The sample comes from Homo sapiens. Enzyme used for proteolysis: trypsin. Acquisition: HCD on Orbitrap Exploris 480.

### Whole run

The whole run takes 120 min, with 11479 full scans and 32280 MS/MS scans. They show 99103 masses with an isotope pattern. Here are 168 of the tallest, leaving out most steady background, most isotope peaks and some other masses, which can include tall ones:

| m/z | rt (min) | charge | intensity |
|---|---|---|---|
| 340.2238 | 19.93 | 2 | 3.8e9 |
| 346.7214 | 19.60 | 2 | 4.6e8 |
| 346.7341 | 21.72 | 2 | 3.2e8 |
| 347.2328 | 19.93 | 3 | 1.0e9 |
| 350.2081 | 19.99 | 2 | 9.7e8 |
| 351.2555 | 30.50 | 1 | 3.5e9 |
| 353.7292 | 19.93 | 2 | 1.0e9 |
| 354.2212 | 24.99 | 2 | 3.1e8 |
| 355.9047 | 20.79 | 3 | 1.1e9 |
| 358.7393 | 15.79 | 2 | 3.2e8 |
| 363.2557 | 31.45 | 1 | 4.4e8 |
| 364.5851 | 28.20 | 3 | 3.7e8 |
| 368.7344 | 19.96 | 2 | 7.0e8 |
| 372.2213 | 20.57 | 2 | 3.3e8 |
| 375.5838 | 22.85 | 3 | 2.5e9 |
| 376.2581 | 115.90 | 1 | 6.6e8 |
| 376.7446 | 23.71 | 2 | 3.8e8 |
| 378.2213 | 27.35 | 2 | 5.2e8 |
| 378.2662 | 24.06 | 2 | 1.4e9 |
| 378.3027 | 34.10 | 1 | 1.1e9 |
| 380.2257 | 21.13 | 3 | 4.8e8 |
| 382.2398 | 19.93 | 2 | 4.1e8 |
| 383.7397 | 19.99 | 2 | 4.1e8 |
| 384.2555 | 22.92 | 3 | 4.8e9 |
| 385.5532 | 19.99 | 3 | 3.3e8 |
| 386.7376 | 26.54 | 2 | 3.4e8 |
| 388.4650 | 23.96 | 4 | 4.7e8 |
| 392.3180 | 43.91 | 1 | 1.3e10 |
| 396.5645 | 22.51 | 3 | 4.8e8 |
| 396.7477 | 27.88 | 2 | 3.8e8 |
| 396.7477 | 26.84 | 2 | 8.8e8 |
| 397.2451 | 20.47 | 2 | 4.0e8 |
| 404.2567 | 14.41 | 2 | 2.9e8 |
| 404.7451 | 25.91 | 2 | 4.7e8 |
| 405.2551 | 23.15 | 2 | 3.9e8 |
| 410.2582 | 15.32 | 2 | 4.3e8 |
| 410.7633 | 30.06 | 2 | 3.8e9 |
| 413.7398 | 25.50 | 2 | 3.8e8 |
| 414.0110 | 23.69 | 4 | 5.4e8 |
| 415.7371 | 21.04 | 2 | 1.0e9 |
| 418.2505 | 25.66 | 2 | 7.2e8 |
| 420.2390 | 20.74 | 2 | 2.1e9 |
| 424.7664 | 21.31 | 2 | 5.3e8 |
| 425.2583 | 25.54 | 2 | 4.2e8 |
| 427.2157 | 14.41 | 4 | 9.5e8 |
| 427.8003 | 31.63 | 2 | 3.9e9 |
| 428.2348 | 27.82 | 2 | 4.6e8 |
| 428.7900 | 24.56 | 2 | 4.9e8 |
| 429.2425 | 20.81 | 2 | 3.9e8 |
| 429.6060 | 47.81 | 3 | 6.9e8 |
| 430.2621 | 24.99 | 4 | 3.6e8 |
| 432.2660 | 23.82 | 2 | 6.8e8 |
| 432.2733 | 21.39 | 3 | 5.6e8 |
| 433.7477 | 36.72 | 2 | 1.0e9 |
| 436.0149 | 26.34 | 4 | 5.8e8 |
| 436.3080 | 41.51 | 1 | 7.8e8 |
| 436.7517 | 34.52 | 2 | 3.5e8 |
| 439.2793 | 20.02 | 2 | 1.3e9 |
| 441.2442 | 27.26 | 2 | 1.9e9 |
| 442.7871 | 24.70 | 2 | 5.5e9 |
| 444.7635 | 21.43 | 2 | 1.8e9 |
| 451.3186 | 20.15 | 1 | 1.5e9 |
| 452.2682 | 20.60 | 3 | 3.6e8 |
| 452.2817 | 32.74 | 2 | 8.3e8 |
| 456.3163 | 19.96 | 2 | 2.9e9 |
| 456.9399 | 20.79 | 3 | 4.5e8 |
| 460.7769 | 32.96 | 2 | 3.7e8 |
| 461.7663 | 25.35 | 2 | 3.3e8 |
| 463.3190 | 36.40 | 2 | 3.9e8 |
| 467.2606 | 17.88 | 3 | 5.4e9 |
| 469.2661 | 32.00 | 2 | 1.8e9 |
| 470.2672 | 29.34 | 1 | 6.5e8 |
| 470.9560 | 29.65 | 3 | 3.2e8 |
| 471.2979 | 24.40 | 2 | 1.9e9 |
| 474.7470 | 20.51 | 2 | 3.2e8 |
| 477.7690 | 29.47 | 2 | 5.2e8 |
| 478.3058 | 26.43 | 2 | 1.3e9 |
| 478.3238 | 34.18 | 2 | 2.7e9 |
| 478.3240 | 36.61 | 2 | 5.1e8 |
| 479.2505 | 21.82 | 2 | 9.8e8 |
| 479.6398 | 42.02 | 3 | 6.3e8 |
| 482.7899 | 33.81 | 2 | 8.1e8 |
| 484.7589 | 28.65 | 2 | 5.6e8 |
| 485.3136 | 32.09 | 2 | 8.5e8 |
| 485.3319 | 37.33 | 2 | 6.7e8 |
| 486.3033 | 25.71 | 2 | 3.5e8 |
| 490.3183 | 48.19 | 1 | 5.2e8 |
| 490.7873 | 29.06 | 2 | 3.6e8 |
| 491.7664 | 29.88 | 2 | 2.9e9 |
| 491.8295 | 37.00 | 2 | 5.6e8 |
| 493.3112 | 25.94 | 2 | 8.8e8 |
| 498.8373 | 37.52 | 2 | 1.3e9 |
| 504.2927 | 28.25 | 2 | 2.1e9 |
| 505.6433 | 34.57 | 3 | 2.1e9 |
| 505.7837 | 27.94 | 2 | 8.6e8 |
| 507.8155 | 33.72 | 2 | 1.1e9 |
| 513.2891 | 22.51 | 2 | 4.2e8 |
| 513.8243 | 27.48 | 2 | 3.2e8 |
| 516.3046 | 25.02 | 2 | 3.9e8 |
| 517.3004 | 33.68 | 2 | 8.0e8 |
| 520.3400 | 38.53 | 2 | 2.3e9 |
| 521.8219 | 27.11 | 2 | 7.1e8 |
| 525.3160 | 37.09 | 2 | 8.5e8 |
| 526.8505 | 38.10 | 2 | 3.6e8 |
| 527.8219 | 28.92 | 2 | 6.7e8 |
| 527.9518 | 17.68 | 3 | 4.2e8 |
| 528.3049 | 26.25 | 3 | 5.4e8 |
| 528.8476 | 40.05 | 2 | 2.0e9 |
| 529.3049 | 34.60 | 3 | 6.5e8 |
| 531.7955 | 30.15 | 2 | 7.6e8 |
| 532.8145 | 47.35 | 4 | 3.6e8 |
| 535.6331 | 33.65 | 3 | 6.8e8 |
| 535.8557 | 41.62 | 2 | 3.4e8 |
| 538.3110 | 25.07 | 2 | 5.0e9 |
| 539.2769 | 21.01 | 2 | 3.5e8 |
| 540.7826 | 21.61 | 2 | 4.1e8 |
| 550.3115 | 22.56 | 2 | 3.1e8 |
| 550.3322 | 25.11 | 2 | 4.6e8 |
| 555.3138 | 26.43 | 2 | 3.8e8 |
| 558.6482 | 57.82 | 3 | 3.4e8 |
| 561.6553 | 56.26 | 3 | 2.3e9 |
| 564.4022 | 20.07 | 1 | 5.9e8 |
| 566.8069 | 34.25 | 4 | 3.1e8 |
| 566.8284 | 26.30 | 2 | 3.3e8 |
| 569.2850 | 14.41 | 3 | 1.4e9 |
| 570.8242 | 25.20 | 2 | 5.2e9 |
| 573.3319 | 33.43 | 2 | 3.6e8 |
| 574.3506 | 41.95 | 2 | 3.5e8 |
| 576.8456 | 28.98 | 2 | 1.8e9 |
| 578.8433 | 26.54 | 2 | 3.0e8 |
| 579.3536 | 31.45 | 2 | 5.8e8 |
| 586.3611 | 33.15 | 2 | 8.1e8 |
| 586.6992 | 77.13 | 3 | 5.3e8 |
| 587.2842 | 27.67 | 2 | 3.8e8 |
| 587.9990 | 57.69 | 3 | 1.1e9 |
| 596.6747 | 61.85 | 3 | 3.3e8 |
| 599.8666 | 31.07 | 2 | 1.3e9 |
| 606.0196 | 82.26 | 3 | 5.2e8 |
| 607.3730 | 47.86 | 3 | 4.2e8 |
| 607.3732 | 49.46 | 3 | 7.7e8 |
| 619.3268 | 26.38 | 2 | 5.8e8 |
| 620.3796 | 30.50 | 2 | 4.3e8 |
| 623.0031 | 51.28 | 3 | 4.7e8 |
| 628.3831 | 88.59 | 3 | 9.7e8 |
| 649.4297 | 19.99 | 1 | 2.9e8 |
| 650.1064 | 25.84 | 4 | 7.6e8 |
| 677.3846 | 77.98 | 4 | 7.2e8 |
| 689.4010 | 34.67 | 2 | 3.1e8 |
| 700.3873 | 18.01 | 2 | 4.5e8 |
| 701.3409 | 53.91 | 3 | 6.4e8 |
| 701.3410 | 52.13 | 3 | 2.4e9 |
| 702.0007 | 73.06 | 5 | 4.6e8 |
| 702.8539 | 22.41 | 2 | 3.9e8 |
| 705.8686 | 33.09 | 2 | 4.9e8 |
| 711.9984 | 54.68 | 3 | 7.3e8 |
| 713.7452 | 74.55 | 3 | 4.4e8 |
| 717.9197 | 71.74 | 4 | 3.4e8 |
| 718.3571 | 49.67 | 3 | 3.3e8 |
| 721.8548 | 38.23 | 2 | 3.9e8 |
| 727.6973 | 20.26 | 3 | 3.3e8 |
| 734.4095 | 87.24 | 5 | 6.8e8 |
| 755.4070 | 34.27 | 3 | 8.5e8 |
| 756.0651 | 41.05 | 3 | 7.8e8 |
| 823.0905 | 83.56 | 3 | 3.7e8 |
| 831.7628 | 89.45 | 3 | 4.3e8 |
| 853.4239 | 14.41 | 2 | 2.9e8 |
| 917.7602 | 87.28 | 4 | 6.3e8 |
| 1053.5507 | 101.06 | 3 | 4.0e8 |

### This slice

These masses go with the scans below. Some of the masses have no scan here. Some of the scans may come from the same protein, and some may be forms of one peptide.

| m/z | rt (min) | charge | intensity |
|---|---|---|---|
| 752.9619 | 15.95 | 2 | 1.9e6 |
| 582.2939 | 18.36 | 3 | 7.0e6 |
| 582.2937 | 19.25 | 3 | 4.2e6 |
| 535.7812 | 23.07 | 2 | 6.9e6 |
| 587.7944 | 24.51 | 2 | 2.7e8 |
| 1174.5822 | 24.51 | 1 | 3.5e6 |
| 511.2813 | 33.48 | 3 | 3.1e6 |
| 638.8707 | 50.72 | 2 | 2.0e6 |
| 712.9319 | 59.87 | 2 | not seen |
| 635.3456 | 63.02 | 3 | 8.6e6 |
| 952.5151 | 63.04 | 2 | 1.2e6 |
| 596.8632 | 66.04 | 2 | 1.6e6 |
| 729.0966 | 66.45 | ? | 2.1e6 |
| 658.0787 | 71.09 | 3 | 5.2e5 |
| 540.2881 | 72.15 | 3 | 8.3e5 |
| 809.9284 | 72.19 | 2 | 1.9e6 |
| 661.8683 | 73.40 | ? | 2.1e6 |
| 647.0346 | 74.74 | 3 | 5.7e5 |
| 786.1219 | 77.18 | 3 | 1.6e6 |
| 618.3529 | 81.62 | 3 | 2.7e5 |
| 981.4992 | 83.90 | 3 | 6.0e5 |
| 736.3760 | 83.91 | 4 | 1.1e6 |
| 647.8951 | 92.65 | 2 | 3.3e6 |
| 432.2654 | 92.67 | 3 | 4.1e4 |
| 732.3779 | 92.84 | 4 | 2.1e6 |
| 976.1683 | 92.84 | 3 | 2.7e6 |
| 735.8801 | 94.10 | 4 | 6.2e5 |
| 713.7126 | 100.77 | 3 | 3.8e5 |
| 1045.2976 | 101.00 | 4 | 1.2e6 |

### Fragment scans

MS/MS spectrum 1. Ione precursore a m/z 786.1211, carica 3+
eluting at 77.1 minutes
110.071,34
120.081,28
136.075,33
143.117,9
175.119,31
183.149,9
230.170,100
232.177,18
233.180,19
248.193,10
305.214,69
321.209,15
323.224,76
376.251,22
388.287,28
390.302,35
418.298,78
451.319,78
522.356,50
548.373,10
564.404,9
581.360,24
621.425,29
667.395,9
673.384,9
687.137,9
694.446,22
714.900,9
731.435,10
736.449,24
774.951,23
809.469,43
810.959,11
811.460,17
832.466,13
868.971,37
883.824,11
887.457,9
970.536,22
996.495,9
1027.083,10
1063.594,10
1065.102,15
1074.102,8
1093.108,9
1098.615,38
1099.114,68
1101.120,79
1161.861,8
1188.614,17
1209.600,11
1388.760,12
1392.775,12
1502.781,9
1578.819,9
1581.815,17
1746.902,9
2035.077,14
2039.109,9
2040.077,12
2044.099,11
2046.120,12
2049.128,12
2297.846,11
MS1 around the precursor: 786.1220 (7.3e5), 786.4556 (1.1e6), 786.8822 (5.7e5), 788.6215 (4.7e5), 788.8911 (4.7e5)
Call: [TMTpro]-LYIDSYEK[TMTpro]DVAK[TMTpro]
Probability correct: 98%
Protein: Phosphoglucomutase-1 (PGM1, P36871)
Identified fragments:
451.319 y1
522.356 y2
621.425 y3
736.449 y4
418.298 b1
581.360 b2
694.446 b3
809.469 b4
1188.614 b7
810.959 b8(2+)
390.302 a1
136.075 immonium Y
305.214 whole tag
811.460 b8(2+) isotope

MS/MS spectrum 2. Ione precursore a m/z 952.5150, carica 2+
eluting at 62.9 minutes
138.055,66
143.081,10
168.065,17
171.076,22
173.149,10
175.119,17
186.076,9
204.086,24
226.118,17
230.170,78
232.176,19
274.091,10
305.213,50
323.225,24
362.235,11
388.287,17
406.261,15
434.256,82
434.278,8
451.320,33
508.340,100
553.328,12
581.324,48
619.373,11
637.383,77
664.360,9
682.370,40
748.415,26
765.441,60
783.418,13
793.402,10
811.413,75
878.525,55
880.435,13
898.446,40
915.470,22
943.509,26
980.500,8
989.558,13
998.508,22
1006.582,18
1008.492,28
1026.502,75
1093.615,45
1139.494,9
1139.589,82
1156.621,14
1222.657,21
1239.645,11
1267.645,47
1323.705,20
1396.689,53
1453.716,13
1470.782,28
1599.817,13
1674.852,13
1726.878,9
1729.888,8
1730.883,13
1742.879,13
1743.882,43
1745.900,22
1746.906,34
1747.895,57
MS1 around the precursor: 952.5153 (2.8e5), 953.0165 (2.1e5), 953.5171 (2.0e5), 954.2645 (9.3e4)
Call: [TMTpro]-EFTESQLQEGK[TMTpro]
Probability correct: 99%
Protein: Transgelin (TAGLN, Q01995)
Identified fragments:
451.320 y1
508.340 y2
637.383 y3
765.441 y4
878.525 y5
1006.582 y6
1093.615 y7
1222.657 y8
1323.705 y9
1470.782 y10
434.256 b1
581.324 b2
682.370 b3
811.413 b4
898.446 b5
1026.502 b6
1139.589 b7
1267.645 b8
1396.689 b9
1453.716 b10
619.373 y3-H2O
748.415 y4-NH3
989.558 y6-NH3
664.360 b3-H2O
793.402 b4-H2O
880.435 b5-H2O
1008.492 b6-H2O
406.261 a1
553.328 a2
783.418 a4
998.508 a6
1239.645 a8
943.509 prec-H2O(2+)
305.213 whole tag

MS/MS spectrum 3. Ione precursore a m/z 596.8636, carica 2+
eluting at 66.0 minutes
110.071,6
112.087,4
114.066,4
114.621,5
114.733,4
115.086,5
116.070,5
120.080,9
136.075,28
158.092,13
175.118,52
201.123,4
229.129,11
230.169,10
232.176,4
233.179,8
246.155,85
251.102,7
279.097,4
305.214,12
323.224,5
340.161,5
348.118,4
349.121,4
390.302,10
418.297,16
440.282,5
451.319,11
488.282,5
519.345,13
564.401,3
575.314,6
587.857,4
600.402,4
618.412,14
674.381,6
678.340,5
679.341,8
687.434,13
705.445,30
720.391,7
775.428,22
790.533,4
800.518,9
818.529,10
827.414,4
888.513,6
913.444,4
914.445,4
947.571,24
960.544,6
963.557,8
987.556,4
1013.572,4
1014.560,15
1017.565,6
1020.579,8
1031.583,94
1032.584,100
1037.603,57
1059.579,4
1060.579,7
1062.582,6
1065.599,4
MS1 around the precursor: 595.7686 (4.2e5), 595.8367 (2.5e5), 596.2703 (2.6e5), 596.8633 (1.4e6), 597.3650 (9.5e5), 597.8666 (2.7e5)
Call: [TMTpro]-LTVSIEAR
Probability correct: 99%
Protein: Carboxypeptidase N subunit 2 (CPN2, P22792)
Identified fragments:
175.118 y1
246.155 y2
488.282 y4
575.314 y5
674.381 y6
775.428 y7
418.297 b1
519.345 b2
618.412 b3
705.445 b4
818.529 b5
947.571 b6
158.092 y1-NH3
229.129 y2-NH3
600.402 b3-H2O
687.434 b4-H2O
800.518 b5-H2O
390.302 a1
790.533 a5
587.857 prec-H2O(2+)
112.087 immonium R-NH3
305.214 whole tag

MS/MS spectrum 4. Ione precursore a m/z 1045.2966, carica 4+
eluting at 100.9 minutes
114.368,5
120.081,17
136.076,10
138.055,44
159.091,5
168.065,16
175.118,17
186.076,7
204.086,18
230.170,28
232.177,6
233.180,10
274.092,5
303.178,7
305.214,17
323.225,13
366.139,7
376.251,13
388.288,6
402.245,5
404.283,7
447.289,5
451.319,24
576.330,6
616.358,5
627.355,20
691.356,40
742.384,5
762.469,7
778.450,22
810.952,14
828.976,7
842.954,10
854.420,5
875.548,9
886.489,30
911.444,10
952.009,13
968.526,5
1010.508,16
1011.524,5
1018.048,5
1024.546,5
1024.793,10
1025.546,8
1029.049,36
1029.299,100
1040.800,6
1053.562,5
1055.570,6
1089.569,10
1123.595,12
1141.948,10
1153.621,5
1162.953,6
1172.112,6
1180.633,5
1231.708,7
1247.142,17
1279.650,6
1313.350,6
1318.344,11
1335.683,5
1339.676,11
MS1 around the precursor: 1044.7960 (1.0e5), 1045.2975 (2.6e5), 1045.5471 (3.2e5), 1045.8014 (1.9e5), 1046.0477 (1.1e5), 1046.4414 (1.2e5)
Call: [TMTpro]-AAEDYGVIK[TMTpro]TDMFQTVDLFEGK[TMTpro]DM[Oxidation]AAVQR as its M+1 isotope
Probability correct: 99%
Protein: Transgelin (TAGLN, Q01995)
Identified fragments:
175.118 y1
303.178 y2
402.245 y3
842.954 y12(2+)
376.251 b1
447.289 b2
576.330 b3
691.356 b4
854.420 b5
911.444 b6
1010.508 b7
1123.595 b8
778.450 b9(2+)
828.976 b10(2+)
886.489 b11(2+)
952.009 b12(2+)
1025.546 b13(2+)
1089.569 b14(2+)
1247.142 b17(2+)
1162.953 b23(3+)
627.355 y6-CH4SO
742.384 y7-CH4SO
1231.708 y9-CH4SO
810.952 y12-CH4SO(2+)
1180.633 b16-H2O(2+)
1029.049 prec-CH4SO(4+)
1040.800 prec-NH3(4+)
762.469 int(IK[TMTpro]TD)
120.081 immonium F
136.076 immonium Y
305.214 whole tag
1029.299 prec-CH4SO(4+) isotope

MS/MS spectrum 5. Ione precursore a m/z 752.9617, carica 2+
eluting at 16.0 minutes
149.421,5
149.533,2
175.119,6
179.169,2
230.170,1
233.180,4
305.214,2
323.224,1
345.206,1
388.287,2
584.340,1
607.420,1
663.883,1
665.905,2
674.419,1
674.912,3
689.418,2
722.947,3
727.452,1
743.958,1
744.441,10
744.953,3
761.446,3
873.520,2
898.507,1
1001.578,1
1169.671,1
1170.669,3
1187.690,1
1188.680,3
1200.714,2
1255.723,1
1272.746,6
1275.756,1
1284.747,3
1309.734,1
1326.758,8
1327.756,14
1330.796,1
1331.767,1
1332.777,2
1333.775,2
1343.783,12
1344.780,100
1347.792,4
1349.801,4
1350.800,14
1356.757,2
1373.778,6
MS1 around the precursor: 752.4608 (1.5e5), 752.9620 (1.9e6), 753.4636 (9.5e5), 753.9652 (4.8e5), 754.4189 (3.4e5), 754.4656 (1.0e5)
Call: K[TMTpro]AQEHK[TMTpro]R
Probability correct: 45%
Alternatives: [TMTpro]-KAQEHK[TMTpro]R 30%
These differ only in where the modification sits.
Protein: Transgelin (TAGLN, Q01995), if the peptide is right
Identified fragments (top candidate):
175.119 y1
607.420 y2
873.520 y4
1001.578 y5
761.446 b4
898.507 b5
1330.796 b6
665.905 b6(2+)
727.452 y3-NH3
743.958 prec-H2O(2+)
305.214 whole tag

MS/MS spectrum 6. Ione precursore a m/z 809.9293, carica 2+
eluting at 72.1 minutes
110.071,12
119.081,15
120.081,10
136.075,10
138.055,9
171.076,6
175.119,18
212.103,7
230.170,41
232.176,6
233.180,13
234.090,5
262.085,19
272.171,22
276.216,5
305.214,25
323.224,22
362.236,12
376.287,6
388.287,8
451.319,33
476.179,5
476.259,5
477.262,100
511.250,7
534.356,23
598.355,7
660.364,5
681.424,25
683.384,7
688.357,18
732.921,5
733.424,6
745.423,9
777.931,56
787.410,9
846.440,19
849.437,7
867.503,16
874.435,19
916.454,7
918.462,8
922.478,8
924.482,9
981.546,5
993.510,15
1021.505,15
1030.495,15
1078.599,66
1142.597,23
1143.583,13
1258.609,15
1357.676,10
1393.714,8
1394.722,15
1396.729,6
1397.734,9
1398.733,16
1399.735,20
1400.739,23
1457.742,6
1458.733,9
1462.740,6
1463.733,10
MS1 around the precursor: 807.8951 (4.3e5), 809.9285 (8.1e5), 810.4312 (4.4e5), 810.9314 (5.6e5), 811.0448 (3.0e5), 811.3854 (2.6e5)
Call: [TMTpro]-GDPNWFM[Oxidation]K[TMTpro]
Probability correct: 99%
Protein: Transgelin (TAGLN, Q01995)
Identified fragments:
451.319 y1
598.355 y2
745.423 y3
1142.597 y6
362.236 b1
477.262 b2
688.357 b4
874.435 b5
1021.505 b6
534.356 y2-CH4SO
681.424 y3-CH4SO
867.503 y4-CH4SO
981.546 y5-CH4SO
1078.599 y6-CH4SO
660.364 a4
846.440 a5
993.510 a6
777.931 prec-CH4SO(2+)
120.081 immonium F
305.214 whole tag

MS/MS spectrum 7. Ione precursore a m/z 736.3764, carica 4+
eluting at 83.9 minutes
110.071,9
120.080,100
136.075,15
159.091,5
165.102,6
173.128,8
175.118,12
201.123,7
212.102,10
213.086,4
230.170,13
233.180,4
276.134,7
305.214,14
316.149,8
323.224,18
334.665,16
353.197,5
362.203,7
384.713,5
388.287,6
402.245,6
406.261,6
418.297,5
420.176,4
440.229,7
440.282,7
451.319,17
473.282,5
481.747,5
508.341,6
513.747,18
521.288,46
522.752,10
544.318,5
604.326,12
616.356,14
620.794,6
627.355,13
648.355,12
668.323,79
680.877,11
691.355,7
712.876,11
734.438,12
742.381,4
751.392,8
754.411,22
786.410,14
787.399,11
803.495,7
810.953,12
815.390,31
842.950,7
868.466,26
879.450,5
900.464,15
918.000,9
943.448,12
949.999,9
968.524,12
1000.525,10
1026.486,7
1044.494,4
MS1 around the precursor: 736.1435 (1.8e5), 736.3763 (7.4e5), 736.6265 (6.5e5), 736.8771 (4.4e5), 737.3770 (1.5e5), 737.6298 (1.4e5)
Call: [TMTpro]-TDM[Oxidation]FQTVDLFEGK[TMTpro]DM[Oxidation]AAVQR
Probability correct: 99%
Protein: Transgelin (TAGLN, Q01995)
Identified fragments:
175.118 y1
402.245 y3
473.282 y4
544.318 y5
691.355 y6
648.355 y9(2+)
712.876 y10(2+)
786.410 y11(2+)
842.950 y12(2+)
900.464 y13(2+)
949.999 y14(2+)
1000.525 y15(2+)
406.261 b1
521.288 b2
668.323 b3
815.390 b4
943.448 b5
1044.494 b6
627.355 y6-CH4SO
742.381 y7-CH4SO
616.356 y9-CH4SO(2+)
680.877 y10-CH4SO(2+)
754.411 y11-CH4SO(2+)
810.953 y12-CH4SO(2+)
868.466 y13-CH4SO(2+)
918.000 y14-CH4SO(2+)
968.524 y15-CH4SO(2+)
604.326 b3-CH4SO
751.392 b4-CH4SO
879.450 b5-CH4SO
1026.486 b6-H2O
787.399 a4
173.128 int(TV-CO)
201.123 int(TV)
276.134 int(FQ)
316.149 int(TVD)
120.080 immonium F
305.214 whole tag

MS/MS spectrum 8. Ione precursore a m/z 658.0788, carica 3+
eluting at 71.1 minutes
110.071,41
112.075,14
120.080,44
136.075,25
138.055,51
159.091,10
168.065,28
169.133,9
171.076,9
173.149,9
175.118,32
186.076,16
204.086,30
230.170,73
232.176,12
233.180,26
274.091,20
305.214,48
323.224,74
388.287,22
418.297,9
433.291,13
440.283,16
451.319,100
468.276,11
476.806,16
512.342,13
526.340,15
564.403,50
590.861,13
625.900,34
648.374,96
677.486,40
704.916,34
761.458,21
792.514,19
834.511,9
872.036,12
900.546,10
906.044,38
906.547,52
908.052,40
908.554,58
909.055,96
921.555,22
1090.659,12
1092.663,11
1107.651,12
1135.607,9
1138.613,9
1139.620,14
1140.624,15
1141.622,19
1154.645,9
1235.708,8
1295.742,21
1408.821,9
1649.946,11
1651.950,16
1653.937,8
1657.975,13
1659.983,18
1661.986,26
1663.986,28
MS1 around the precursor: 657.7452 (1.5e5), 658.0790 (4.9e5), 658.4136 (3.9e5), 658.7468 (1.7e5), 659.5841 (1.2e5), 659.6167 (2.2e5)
Call: [TMTpro]-K[TMTpro]QSVEDILK[TMTpro]
Probability correct: 99%
Protein: Phosphoglucomutase-1 (PGM1, P36871)
Identified fragments:
451.319 y1
564.403 y2
677.486 y3
792.514 y4
921.555 y5
1107.651 y7
1235.708 y8
433.291 b2(2+)
476.806 b3(2+)
526.340 b4(2+)
590.861 b5(2+)
1295.742 b6
648.374 b6(2+)
1408.821 b7
704.916 b7(2+)
761.458 b8(2+)
305.214 whole tag

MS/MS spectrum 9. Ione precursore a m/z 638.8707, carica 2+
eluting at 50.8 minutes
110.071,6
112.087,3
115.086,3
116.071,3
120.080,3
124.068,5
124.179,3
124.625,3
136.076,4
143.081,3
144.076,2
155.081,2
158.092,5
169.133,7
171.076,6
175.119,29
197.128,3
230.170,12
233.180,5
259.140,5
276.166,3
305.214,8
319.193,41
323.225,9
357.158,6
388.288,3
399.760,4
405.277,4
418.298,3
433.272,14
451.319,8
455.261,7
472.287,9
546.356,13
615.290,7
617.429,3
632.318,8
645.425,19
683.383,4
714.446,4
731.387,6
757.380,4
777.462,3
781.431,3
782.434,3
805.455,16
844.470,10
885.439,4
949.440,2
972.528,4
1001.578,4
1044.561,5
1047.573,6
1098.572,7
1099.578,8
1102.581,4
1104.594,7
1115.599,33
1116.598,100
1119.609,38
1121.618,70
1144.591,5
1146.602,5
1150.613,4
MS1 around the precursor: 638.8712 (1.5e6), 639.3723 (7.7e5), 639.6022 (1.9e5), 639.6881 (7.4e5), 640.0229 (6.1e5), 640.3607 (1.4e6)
Call: [TMTpro]-QLVC[Carbamidomethyl]PVTR
Probability correct: 99%
Protein: Carboxypeptidase N subunit 2 (CPN2, P22792)
Identified fragments:
175.119 y1
276.166 y2
472.287 y4
632.318 y5
731.387 y6
844.470 y7
433.272 b1
546.356 b2
645.425 b3
805.455 b4
1001.578 b6
158.092 y1-NH3
259.140 y2-NH3
455.261 y4-NH3
615.290 y5-NH3
405.277 a1
617.429 a3
777.462 a4
357.158 int(VC[Carbamidomethyl]P)
112.087 immonium R-NH3
305.214 whole tag

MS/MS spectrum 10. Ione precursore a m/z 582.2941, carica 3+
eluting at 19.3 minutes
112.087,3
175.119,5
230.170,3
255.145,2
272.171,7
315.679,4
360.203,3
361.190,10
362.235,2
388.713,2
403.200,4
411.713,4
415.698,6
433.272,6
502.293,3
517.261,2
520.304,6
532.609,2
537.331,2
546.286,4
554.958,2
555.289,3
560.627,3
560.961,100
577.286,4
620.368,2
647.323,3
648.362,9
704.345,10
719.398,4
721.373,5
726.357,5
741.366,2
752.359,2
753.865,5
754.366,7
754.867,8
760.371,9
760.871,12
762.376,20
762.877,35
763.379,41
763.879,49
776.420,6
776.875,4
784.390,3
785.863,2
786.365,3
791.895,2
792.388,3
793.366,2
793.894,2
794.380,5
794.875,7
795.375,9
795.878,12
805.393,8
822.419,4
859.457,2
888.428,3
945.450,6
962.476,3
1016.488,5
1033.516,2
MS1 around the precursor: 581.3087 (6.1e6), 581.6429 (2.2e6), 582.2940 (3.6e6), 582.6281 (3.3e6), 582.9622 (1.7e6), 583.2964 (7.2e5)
Call: no reliable match

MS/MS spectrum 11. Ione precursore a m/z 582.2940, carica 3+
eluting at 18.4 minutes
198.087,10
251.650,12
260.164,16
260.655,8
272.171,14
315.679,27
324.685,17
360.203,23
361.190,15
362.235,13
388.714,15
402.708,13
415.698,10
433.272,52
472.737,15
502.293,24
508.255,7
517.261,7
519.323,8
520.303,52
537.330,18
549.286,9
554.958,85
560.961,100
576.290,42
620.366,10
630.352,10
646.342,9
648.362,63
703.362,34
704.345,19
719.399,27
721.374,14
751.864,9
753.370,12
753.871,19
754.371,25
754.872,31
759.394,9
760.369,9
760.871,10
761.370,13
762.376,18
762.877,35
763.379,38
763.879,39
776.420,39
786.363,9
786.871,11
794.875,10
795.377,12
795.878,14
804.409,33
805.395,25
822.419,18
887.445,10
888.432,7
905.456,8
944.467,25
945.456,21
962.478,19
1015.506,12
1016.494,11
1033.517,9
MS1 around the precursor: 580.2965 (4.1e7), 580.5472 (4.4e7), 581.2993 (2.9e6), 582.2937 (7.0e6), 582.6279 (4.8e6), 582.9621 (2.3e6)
Call: unassigned

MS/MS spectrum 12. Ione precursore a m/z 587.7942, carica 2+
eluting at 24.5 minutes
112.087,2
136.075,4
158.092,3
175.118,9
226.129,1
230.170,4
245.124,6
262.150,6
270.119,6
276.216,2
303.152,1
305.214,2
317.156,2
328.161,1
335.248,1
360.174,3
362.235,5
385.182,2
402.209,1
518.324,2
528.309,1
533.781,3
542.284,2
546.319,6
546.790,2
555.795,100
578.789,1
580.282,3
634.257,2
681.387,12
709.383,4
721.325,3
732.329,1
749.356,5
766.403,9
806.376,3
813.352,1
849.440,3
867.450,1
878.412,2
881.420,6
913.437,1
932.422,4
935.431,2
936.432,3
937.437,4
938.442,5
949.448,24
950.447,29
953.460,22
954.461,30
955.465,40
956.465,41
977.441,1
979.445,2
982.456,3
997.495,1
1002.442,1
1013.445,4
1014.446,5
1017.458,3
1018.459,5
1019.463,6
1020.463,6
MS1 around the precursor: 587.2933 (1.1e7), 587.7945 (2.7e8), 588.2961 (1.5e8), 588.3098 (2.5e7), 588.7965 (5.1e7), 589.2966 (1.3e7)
Call: [TMTpro]-GPSYGM[Oxidation]SR
Probability correct: 90%
Protein: Transgelin (TAGLN, Q01995)
Identified fragments:
175.118 y1
262.150 y2
813.352 y7
362.235 b1
546.319 b3
709.383 b4
766.403 b5
913.437 b6
158.092 y1-NH3
245.124 y2-NH3
402.209 y4-CH4SO
749.356 y7-CH4SO
528.309 b3-H2O
849.440 b6-CH4SO
982.456 b7-H2O
518.324 a3
681.387 a4
555.795 prec-CH4SO(2+)
578.789 prec-H2O(2+)
112.087 immonium R-NH3
136.075 immonium Y
305.214 whole tag

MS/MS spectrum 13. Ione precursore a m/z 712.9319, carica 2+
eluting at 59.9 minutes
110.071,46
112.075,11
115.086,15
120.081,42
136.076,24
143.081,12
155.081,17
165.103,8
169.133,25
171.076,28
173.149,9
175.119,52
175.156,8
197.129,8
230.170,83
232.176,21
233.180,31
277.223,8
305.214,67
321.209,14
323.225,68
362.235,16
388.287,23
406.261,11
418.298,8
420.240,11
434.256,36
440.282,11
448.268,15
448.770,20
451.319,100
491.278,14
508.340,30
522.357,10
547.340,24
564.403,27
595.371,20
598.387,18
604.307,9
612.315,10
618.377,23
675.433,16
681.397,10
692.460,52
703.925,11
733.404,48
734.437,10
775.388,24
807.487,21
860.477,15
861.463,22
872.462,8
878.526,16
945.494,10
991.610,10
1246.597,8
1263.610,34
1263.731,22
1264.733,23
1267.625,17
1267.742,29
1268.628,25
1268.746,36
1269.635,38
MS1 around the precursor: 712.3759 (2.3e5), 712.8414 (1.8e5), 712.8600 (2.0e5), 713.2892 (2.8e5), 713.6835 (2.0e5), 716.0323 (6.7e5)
Call: [TMTpro]-ELAN[Deamidated]QLK[TMTpro]
Probability correct: 99%
Protein: Urea transporter 1 (SLC14A1, Q13336)
Identified fragments:
451.319 y1
564.403 y2
692.460 y3
807.487 y4
878.526 y5
991.610 y6
434.256 b1
547.340 b2
618.377 b3
733.404 b4
861.463 b5
675.433 y3-NH3
406.261 a1
703.925 prec-H2O(2+)
305.214 whole tag

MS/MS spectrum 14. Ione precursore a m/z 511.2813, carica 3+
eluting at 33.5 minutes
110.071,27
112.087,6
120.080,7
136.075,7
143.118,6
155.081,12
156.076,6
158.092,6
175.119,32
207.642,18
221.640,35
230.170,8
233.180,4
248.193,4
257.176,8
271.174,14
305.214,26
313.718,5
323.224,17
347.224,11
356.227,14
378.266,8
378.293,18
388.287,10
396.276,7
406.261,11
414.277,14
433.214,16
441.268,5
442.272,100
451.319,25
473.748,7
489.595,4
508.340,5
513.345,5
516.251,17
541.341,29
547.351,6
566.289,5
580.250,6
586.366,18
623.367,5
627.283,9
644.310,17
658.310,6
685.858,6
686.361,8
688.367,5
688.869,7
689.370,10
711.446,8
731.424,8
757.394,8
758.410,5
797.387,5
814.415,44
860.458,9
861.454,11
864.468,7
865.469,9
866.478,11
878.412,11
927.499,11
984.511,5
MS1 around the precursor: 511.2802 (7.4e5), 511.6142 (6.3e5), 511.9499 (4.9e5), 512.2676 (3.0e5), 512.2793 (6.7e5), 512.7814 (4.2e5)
Call: [TMTpro]-HVIGLQM[Oxidation]GSNR
Probability correct: 99%
Protein: Transgelin (TAGLN, Q01995)
Identified fragments:
175.119 y1
433.214 y4
580.250 y5
878.412 y8
442.272 b1
221.640 b1(2+)
541.341 b2
271.174 b2(2+)
711.446 b4
356.227 b4(2+)
158.092 y1-NH3
516.251 y5-CH4SO
644.310 y6-CH4SO
757.394 y7-CH4SO
814.415 y8-CH4SO
927.499 y9-CH4SO
347.224 b4-H2O(2+)
414.277 a1
513.345 a2
110.071 immonium H
112.087 immonium R-NH3
305.214 whole tag

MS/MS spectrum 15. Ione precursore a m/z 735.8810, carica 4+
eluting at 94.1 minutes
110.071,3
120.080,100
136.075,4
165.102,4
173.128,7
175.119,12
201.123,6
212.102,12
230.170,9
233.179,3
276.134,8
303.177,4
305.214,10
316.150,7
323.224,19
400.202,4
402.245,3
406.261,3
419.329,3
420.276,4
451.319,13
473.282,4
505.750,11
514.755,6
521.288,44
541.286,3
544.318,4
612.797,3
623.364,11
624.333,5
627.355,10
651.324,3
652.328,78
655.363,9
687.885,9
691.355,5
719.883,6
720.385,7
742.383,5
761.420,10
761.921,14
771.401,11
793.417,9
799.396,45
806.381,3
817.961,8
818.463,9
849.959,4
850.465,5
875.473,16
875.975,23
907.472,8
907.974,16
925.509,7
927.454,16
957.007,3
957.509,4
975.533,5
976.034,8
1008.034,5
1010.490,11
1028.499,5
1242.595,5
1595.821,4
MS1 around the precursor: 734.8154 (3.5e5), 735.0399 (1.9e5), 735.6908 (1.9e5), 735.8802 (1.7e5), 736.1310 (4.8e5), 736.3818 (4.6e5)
Call: unassigned

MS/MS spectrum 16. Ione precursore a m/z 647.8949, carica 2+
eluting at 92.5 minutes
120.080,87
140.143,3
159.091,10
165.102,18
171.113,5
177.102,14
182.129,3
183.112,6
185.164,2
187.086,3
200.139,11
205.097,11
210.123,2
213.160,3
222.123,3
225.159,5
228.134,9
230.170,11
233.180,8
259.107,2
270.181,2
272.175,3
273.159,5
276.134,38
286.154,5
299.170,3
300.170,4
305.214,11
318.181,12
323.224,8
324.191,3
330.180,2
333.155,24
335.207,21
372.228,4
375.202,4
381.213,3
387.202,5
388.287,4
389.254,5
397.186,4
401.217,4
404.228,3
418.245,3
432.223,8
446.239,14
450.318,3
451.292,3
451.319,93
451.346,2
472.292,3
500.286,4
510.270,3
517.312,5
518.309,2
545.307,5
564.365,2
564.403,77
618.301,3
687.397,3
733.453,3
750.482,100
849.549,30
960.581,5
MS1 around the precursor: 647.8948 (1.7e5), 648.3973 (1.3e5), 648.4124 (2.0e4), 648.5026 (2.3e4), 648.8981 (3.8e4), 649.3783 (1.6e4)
Call: LGFQVWLK[TMTpro]
Probability correct: 99%
Protein: Transgelin (TAGLN, Q01995)
Identified fragments:
451.319 y1
564.403 y2
750.482 y3
849.549 y4
171.113 b2
318.181 b3
446.239 b4
545.307 b5
733.453 y3-NH3
960.581 y5-NH3
300.170 b3-H2O
418.245 a4
517.312 a5
177.102 int(GF-CO)
200.139 int(QV-CO)
205.097 int(GF)
228.134 int(QV)
276.134 int(FQ)
286.154 int(VW)
333.155 int(GFQ)
375.202 int(FQV)
432.223 int(GFQV)
120.080 immonium F
159.091 immonium W
305.214 whole tag

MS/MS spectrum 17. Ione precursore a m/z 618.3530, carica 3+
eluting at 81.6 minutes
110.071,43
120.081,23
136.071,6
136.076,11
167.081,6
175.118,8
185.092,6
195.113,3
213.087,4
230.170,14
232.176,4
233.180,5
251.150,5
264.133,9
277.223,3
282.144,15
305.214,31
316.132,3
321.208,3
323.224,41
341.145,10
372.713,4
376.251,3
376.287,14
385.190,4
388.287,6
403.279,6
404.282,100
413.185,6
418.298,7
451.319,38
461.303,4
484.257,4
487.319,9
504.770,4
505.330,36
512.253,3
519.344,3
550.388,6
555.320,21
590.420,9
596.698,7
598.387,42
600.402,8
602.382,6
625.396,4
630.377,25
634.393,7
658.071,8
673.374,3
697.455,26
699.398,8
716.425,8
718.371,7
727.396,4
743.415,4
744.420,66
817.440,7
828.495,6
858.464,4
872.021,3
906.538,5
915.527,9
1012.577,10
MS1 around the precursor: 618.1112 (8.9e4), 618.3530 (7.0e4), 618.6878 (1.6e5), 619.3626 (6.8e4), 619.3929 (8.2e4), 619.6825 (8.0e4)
Call: [TMTpro]-VPENPPSMVFK[TMTpro]
Probability correct: 99%
Protein: Transgelin (TAGLN, Q01995)
Identified fragments:
451.319 y1
598.387 y2
697.455 y3
828.495 y4
915.527 y5
1012.577 y6
555.320 y7(2+)
404.282 b1
630.377 b3
744.420 b4
727.396 b4-NH3
376.287 a1
602.382 a3
716.425 a4
167.081 int(PS-H2O)
185.092 int(PS)
195.113 int(PP)
264.133 int(PPS-H2O)
282.144 int(PPS)
316.132 int(PSM)
341.145 int(PEN)
413.185 int(PPSM)
512.253 int(PPSMV)
120.081 immonium F
305.214 whole tag

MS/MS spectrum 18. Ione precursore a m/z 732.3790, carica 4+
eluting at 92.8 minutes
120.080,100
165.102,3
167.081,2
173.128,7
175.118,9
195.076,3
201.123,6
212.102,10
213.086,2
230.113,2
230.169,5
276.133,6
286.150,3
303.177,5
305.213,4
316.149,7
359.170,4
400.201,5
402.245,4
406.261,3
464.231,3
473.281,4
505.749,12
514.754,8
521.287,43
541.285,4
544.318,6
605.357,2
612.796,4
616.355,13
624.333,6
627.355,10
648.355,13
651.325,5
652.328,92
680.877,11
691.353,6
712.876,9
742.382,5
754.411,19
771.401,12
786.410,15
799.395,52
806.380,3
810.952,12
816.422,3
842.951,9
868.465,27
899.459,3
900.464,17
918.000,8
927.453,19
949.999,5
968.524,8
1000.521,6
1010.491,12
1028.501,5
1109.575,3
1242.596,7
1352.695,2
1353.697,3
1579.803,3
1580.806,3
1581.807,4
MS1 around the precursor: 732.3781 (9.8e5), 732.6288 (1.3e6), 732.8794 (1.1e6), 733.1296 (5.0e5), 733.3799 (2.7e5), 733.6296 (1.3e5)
Relative to scan 7, this peptide measures about 15.99 Da lighter. The peaks in common include that scan's y6, y9(2+), y10(2+), y11(2+), y12(2+), y13(2+), y14(2+) and y15(2+). Moved by the same mass: that scan's b3 to 652.328, b4 to 799.395, b5 to 927.453, b6 to 1028.501.
Call: [TMTpro]-TDMFQTVDLFEGK[TMTpro]DM[Oxidation]AAVQR
Probability correct: 99%
Protein: Transgelin (TAGLN, Q01995)
Identified fragments:
175.118 y1
303.177 y2
402.245 y3
473.281 y4
544.318 y5
691.353 y6
806.380 y7
648.355 y9(2+)
712.876 y10(2+)
786.410 y11(2+)
842.951 y12(2+)
900.464 y13(2+)
949.999 y14(2+)
1000.521 y15(2+)
406.261 b1
521.287 b2
652.328 b3
799.395 b4
927.453 b5
1028.501 b6
1242.596 b8
286.150 y2-NH3
627.355 y6-CH4SO
742.382 y7-CH4SO
616.355 y9-CH4SO(2+)
680.877 y10-CH4SO(2+)
754.411 y11-CH4SO(2+)
810.952 y12-CH4SO(2+)
868.465 y13-CH4SO(2+)
918.000 y14-CH4SO(2+)
968.524 y15-CH4SO(2+)
1010.491 b6-H2O
624.333 a3
771.401 a4
899.459 a5
173.128 int(TV-CO)
201.123 int(TV)
212.102 int(QT-H2O)
230.113 int(QT)
276.133 int(FQ)
316.149 int(TVD)
605.357 int(GK[TMTpro]D)
120.080 immonium F
305.213 whole tag

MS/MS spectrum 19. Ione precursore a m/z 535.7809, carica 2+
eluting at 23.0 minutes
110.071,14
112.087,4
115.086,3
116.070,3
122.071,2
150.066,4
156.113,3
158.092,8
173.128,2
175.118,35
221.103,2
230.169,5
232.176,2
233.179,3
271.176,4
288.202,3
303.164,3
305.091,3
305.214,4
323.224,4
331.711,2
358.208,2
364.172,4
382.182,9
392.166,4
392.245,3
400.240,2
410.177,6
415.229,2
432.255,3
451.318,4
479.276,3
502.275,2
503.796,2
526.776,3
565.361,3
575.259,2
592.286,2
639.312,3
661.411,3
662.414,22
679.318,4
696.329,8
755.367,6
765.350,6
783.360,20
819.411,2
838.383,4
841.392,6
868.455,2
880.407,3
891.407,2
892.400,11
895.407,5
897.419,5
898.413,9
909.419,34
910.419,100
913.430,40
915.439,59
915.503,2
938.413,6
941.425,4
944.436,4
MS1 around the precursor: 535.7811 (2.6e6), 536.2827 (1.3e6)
Call: [TMTpro]-SSC[Carbamidomethyl]GSLR
Probability correct: 90%
Protein: Carboxypeptidase N subunit 2 (CPN2, P22792)
Identified fragments:
175.118 y1
288.202 y2
432.255 y4
592.286 y5
679.318 y6
392.245 b1
479.276 b2
639.312 b3
696.329 b4
783.360 b5
158.092 y1-NH3
271.176 y2-NH3
358.208 y3-NH3
415.229 y4-NH3
575.259 y5-NH3
765.350 b5-H2O
755.367 a5
526.776 prec-H2O(2+)
305.091 int(SC[Carbamidomethyl]G)
112.087 immonium R-NH3
305.214 whole tag

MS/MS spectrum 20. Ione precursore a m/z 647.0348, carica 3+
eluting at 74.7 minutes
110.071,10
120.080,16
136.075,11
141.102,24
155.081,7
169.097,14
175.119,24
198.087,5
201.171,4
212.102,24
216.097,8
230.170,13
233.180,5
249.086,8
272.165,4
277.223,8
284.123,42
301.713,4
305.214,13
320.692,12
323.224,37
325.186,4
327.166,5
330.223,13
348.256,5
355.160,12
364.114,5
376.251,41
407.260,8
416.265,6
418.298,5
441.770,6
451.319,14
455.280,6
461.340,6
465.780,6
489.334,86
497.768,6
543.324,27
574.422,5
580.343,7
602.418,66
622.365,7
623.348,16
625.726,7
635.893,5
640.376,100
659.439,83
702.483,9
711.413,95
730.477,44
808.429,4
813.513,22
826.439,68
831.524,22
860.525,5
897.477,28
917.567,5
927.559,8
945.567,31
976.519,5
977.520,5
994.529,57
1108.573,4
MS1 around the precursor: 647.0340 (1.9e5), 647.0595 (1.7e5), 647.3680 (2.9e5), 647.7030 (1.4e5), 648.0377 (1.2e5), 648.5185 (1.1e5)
Call: [TMTpro]-ALIGATNPADAPPGTIR
Probability correct: 99%
Protein: Nucleoside diphosphate kinase 3 (NME3, Q13232)
Identified fragments:
175.119 y1
543.324 y5
272.165 y5(2+)
640.376 y6
320.692 y6(2+)
711.413 y7
826.439 y8
897.477 y9
994.529 y10
497.768 y10(2+)
1108.573 y11
376.251 b1
489.334 b2
602.418 b3
659.439 b4
730.477 b5
831.524 b6
945.567 b7
622.365 y6-H2O
623.348 y6-NH3
808.429 y8-H2O
976.519 y10-H2O
813.513 b6-H2O
927.559 b7-H2O
348.256 a1
461.340 a2
574.422 a3
702.483 a5
917.567 a7
141.102 int(PA-CO)
155.081 int(PG)
169.097 int(PA)
198.087 int(TN-H2O)
212.102 int(NP)
216.097 int(TN)
284.123 int(PAD)
355.160 int(PADA)
305.214 whole tag
977.520 y10-H2O isotope

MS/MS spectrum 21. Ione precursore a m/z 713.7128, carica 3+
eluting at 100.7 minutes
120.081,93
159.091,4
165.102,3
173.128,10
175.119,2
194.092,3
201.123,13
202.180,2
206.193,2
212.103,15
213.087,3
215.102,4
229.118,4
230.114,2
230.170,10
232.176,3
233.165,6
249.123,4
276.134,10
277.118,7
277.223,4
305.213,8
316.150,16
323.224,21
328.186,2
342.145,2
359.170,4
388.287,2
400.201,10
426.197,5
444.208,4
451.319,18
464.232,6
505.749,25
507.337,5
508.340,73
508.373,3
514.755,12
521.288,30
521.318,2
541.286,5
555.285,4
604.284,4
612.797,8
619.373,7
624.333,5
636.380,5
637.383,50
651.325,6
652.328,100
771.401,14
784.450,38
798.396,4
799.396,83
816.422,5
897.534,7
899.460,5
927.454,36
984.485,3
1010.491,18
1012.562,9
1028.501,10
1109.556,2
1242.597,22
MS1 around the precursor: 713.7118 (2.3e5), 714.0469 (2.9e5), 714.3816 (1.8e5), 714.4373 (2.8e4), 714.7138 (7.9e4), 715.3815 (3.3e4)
Against scan 18, the neutral mass is about 787.37 Da lighter. The peaks in common include that scan's b2, b3, b4, b5, b6 and b8.
Call: [TMTpro]-TDMFQTVDLFEGK[TMTpro]
Probability correct: 99%
Protein: Transgelin (TAGLN, Q01995)
Identified fragments:
451.319 y1
508.340 y2
637.383 y3
784.450 y4
897.534 y5
1012.562 y6
521.288 b2
652.328 b3
799.396 b4
927.454 b5
1028.501 b6
1242.597 b8
619.373 y3-H2O
1010.491 b6-H2O
1109.556 b7-H2O
624.333 a3
771.401 a4
899.460 a5
173.128 int(TV-CO)
201.123 int(TV)
212.103 int(QT-H2O)
215.102 int(VD)
229.118 int(DL)
230.114 int(QT)
249.123 int(FE-CO)
276.134 int(FQ)
277.118 int(FE)
316.150 int(TVD)
328.186 int(VDL)
444.208 int(QTVD)
120.081 immonium F
305.213 whole tag

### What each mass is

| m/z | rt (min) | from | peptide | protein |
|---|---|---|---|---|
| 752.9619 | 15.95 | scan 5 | K[TMTpro]AQEHK[TMTpro]R (only a guess) | TAGLN, if the peptide is right |
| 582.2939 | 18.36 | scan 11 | unlabelled | - |
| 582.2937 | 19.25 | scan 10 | unlabelled | - |
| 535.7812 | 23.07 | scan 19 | [TMTpro]-SSC[Carbamidomethyl]GSLR | CPN2 |
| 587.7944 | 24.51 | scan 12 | [TMTpro]-GPSYGM[Oxidation]SR | TAGLN |
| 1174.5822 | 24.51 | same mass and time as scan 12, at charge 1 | [TMTpro]-GPSYGM[Oxidation]SR | TAGLN |
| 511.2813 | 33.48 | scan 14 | [TMTpro]-HVIGLQM[Oxidation]GSNR | TAGLN |
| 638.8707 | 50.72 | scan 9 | [TMTpro]-QLVC[Carbamidomethyl]PVTR | CPN2 |
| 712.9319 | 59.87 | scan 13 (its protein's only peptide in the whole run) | [TMTpro]-ELAN[Deamidated]QLK[TMTpro] | SLC14A1 (rests on one peptide) |
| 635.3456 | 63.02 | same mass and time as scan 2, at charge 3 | [TMTpro]-EFTESQLQEGK[TMTpro] | TAGLN |
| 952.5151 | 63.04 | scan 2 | [TMTpro]-EFTESQLQEGK[TMTpro] | TAGLN |
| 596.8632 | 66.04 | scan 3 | [TMTpro]-LTVSIEAR | CPN2 |
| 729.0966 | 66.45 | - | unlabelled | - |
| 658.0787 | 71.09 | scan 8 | [TMTpro]-K[TMTpro]QSVEDILK[TMTpro] | PGM1 |
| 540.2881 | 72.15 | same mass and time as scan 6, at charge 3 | [TMTpro]-GDPNWFM[Oxidation]K[TMTpro] | TAGLN |
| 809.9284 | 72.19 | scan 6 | [TMTpro]-GDPNWFM[Oxidation]K[TMTpro] | TAGLN |
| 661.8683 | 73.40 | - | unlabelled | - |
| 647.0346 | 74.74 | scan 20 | [TMTpro]-ALIGATNPADAPPGTIR | NME3 |
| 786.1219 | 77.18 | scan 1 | [TMTpro]-LYIDSYEK[TMTpro]DVAK[TMTpro] | PGM1 |
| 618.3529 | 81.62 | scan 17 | [TMTpro]-VPENPPSMVFK[TMTpro] | TAGLN |
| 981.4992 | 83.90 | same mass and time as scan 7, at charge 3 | [TMTpro]-TDM[Oxidation]FQTVDLFEGK[TMTpro]DM[Oxidation]AAVQR | TAGLN |
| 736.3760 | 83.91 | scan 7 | [TMTpro]-TDM[Oxidation]FQTVDLFEGK[TMTpro]DM[Oxidation]AAVQR | TAGLN |
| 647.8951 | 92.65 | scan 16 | LGFQVWLK[TMTpro] | TAGLN |
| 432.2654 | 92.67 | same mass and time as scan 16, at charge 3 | LGFQVWLK[TMTpro] | TAGLN |
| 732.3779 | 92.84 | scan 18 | [TMTpro]-TDMFQTVDLFEGK[TMTpro]DM[Oxidation]AAVQR | TAGLN |
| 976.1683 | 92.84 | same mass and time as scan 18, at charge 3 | [TMTpro]-TDMFQTVDLFEGK[TMTpro]DM[Oxidation]AAVQR | TAGLN |
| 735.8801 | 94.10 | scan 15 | unlabelled | - |
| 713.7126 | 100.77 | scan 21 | [TMTpro]-TDMFQTVDLFEGK[TMTpro] | TAGLN |
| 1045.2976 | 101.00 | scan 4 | [TMTpro]-AAEDYGVIK[TMTpro]TDMFQTVDLFEGK[TMTpro]DM[Oxidation]AAVQR as its M+1 isotope | TAGLN |

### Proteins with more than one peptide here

- Scans 1 and 8: 2 peptides of Phosphoglucomutase-1 (PGM1, P36871). These scans cover residues 406-414 and 516-527 of its 562 residues.
- Scans 2, 4, 6, 7, 12, 14, 16, 17, 18 and 21: 9 peptides of Transgelin (TAGLN, Q01995). These scans cover residues 5-12, 50-57, 79-89, 100-128, 147-154 and 162-183 of its 201 residues. Scan 5 may belong here too.
- Scans 3, 9 and 19: 3 peptides of Carboxypeptidase N subunit 2 (CPN2, P22792). These scans cover residues 442-449 and 527-541 of its 545 residues.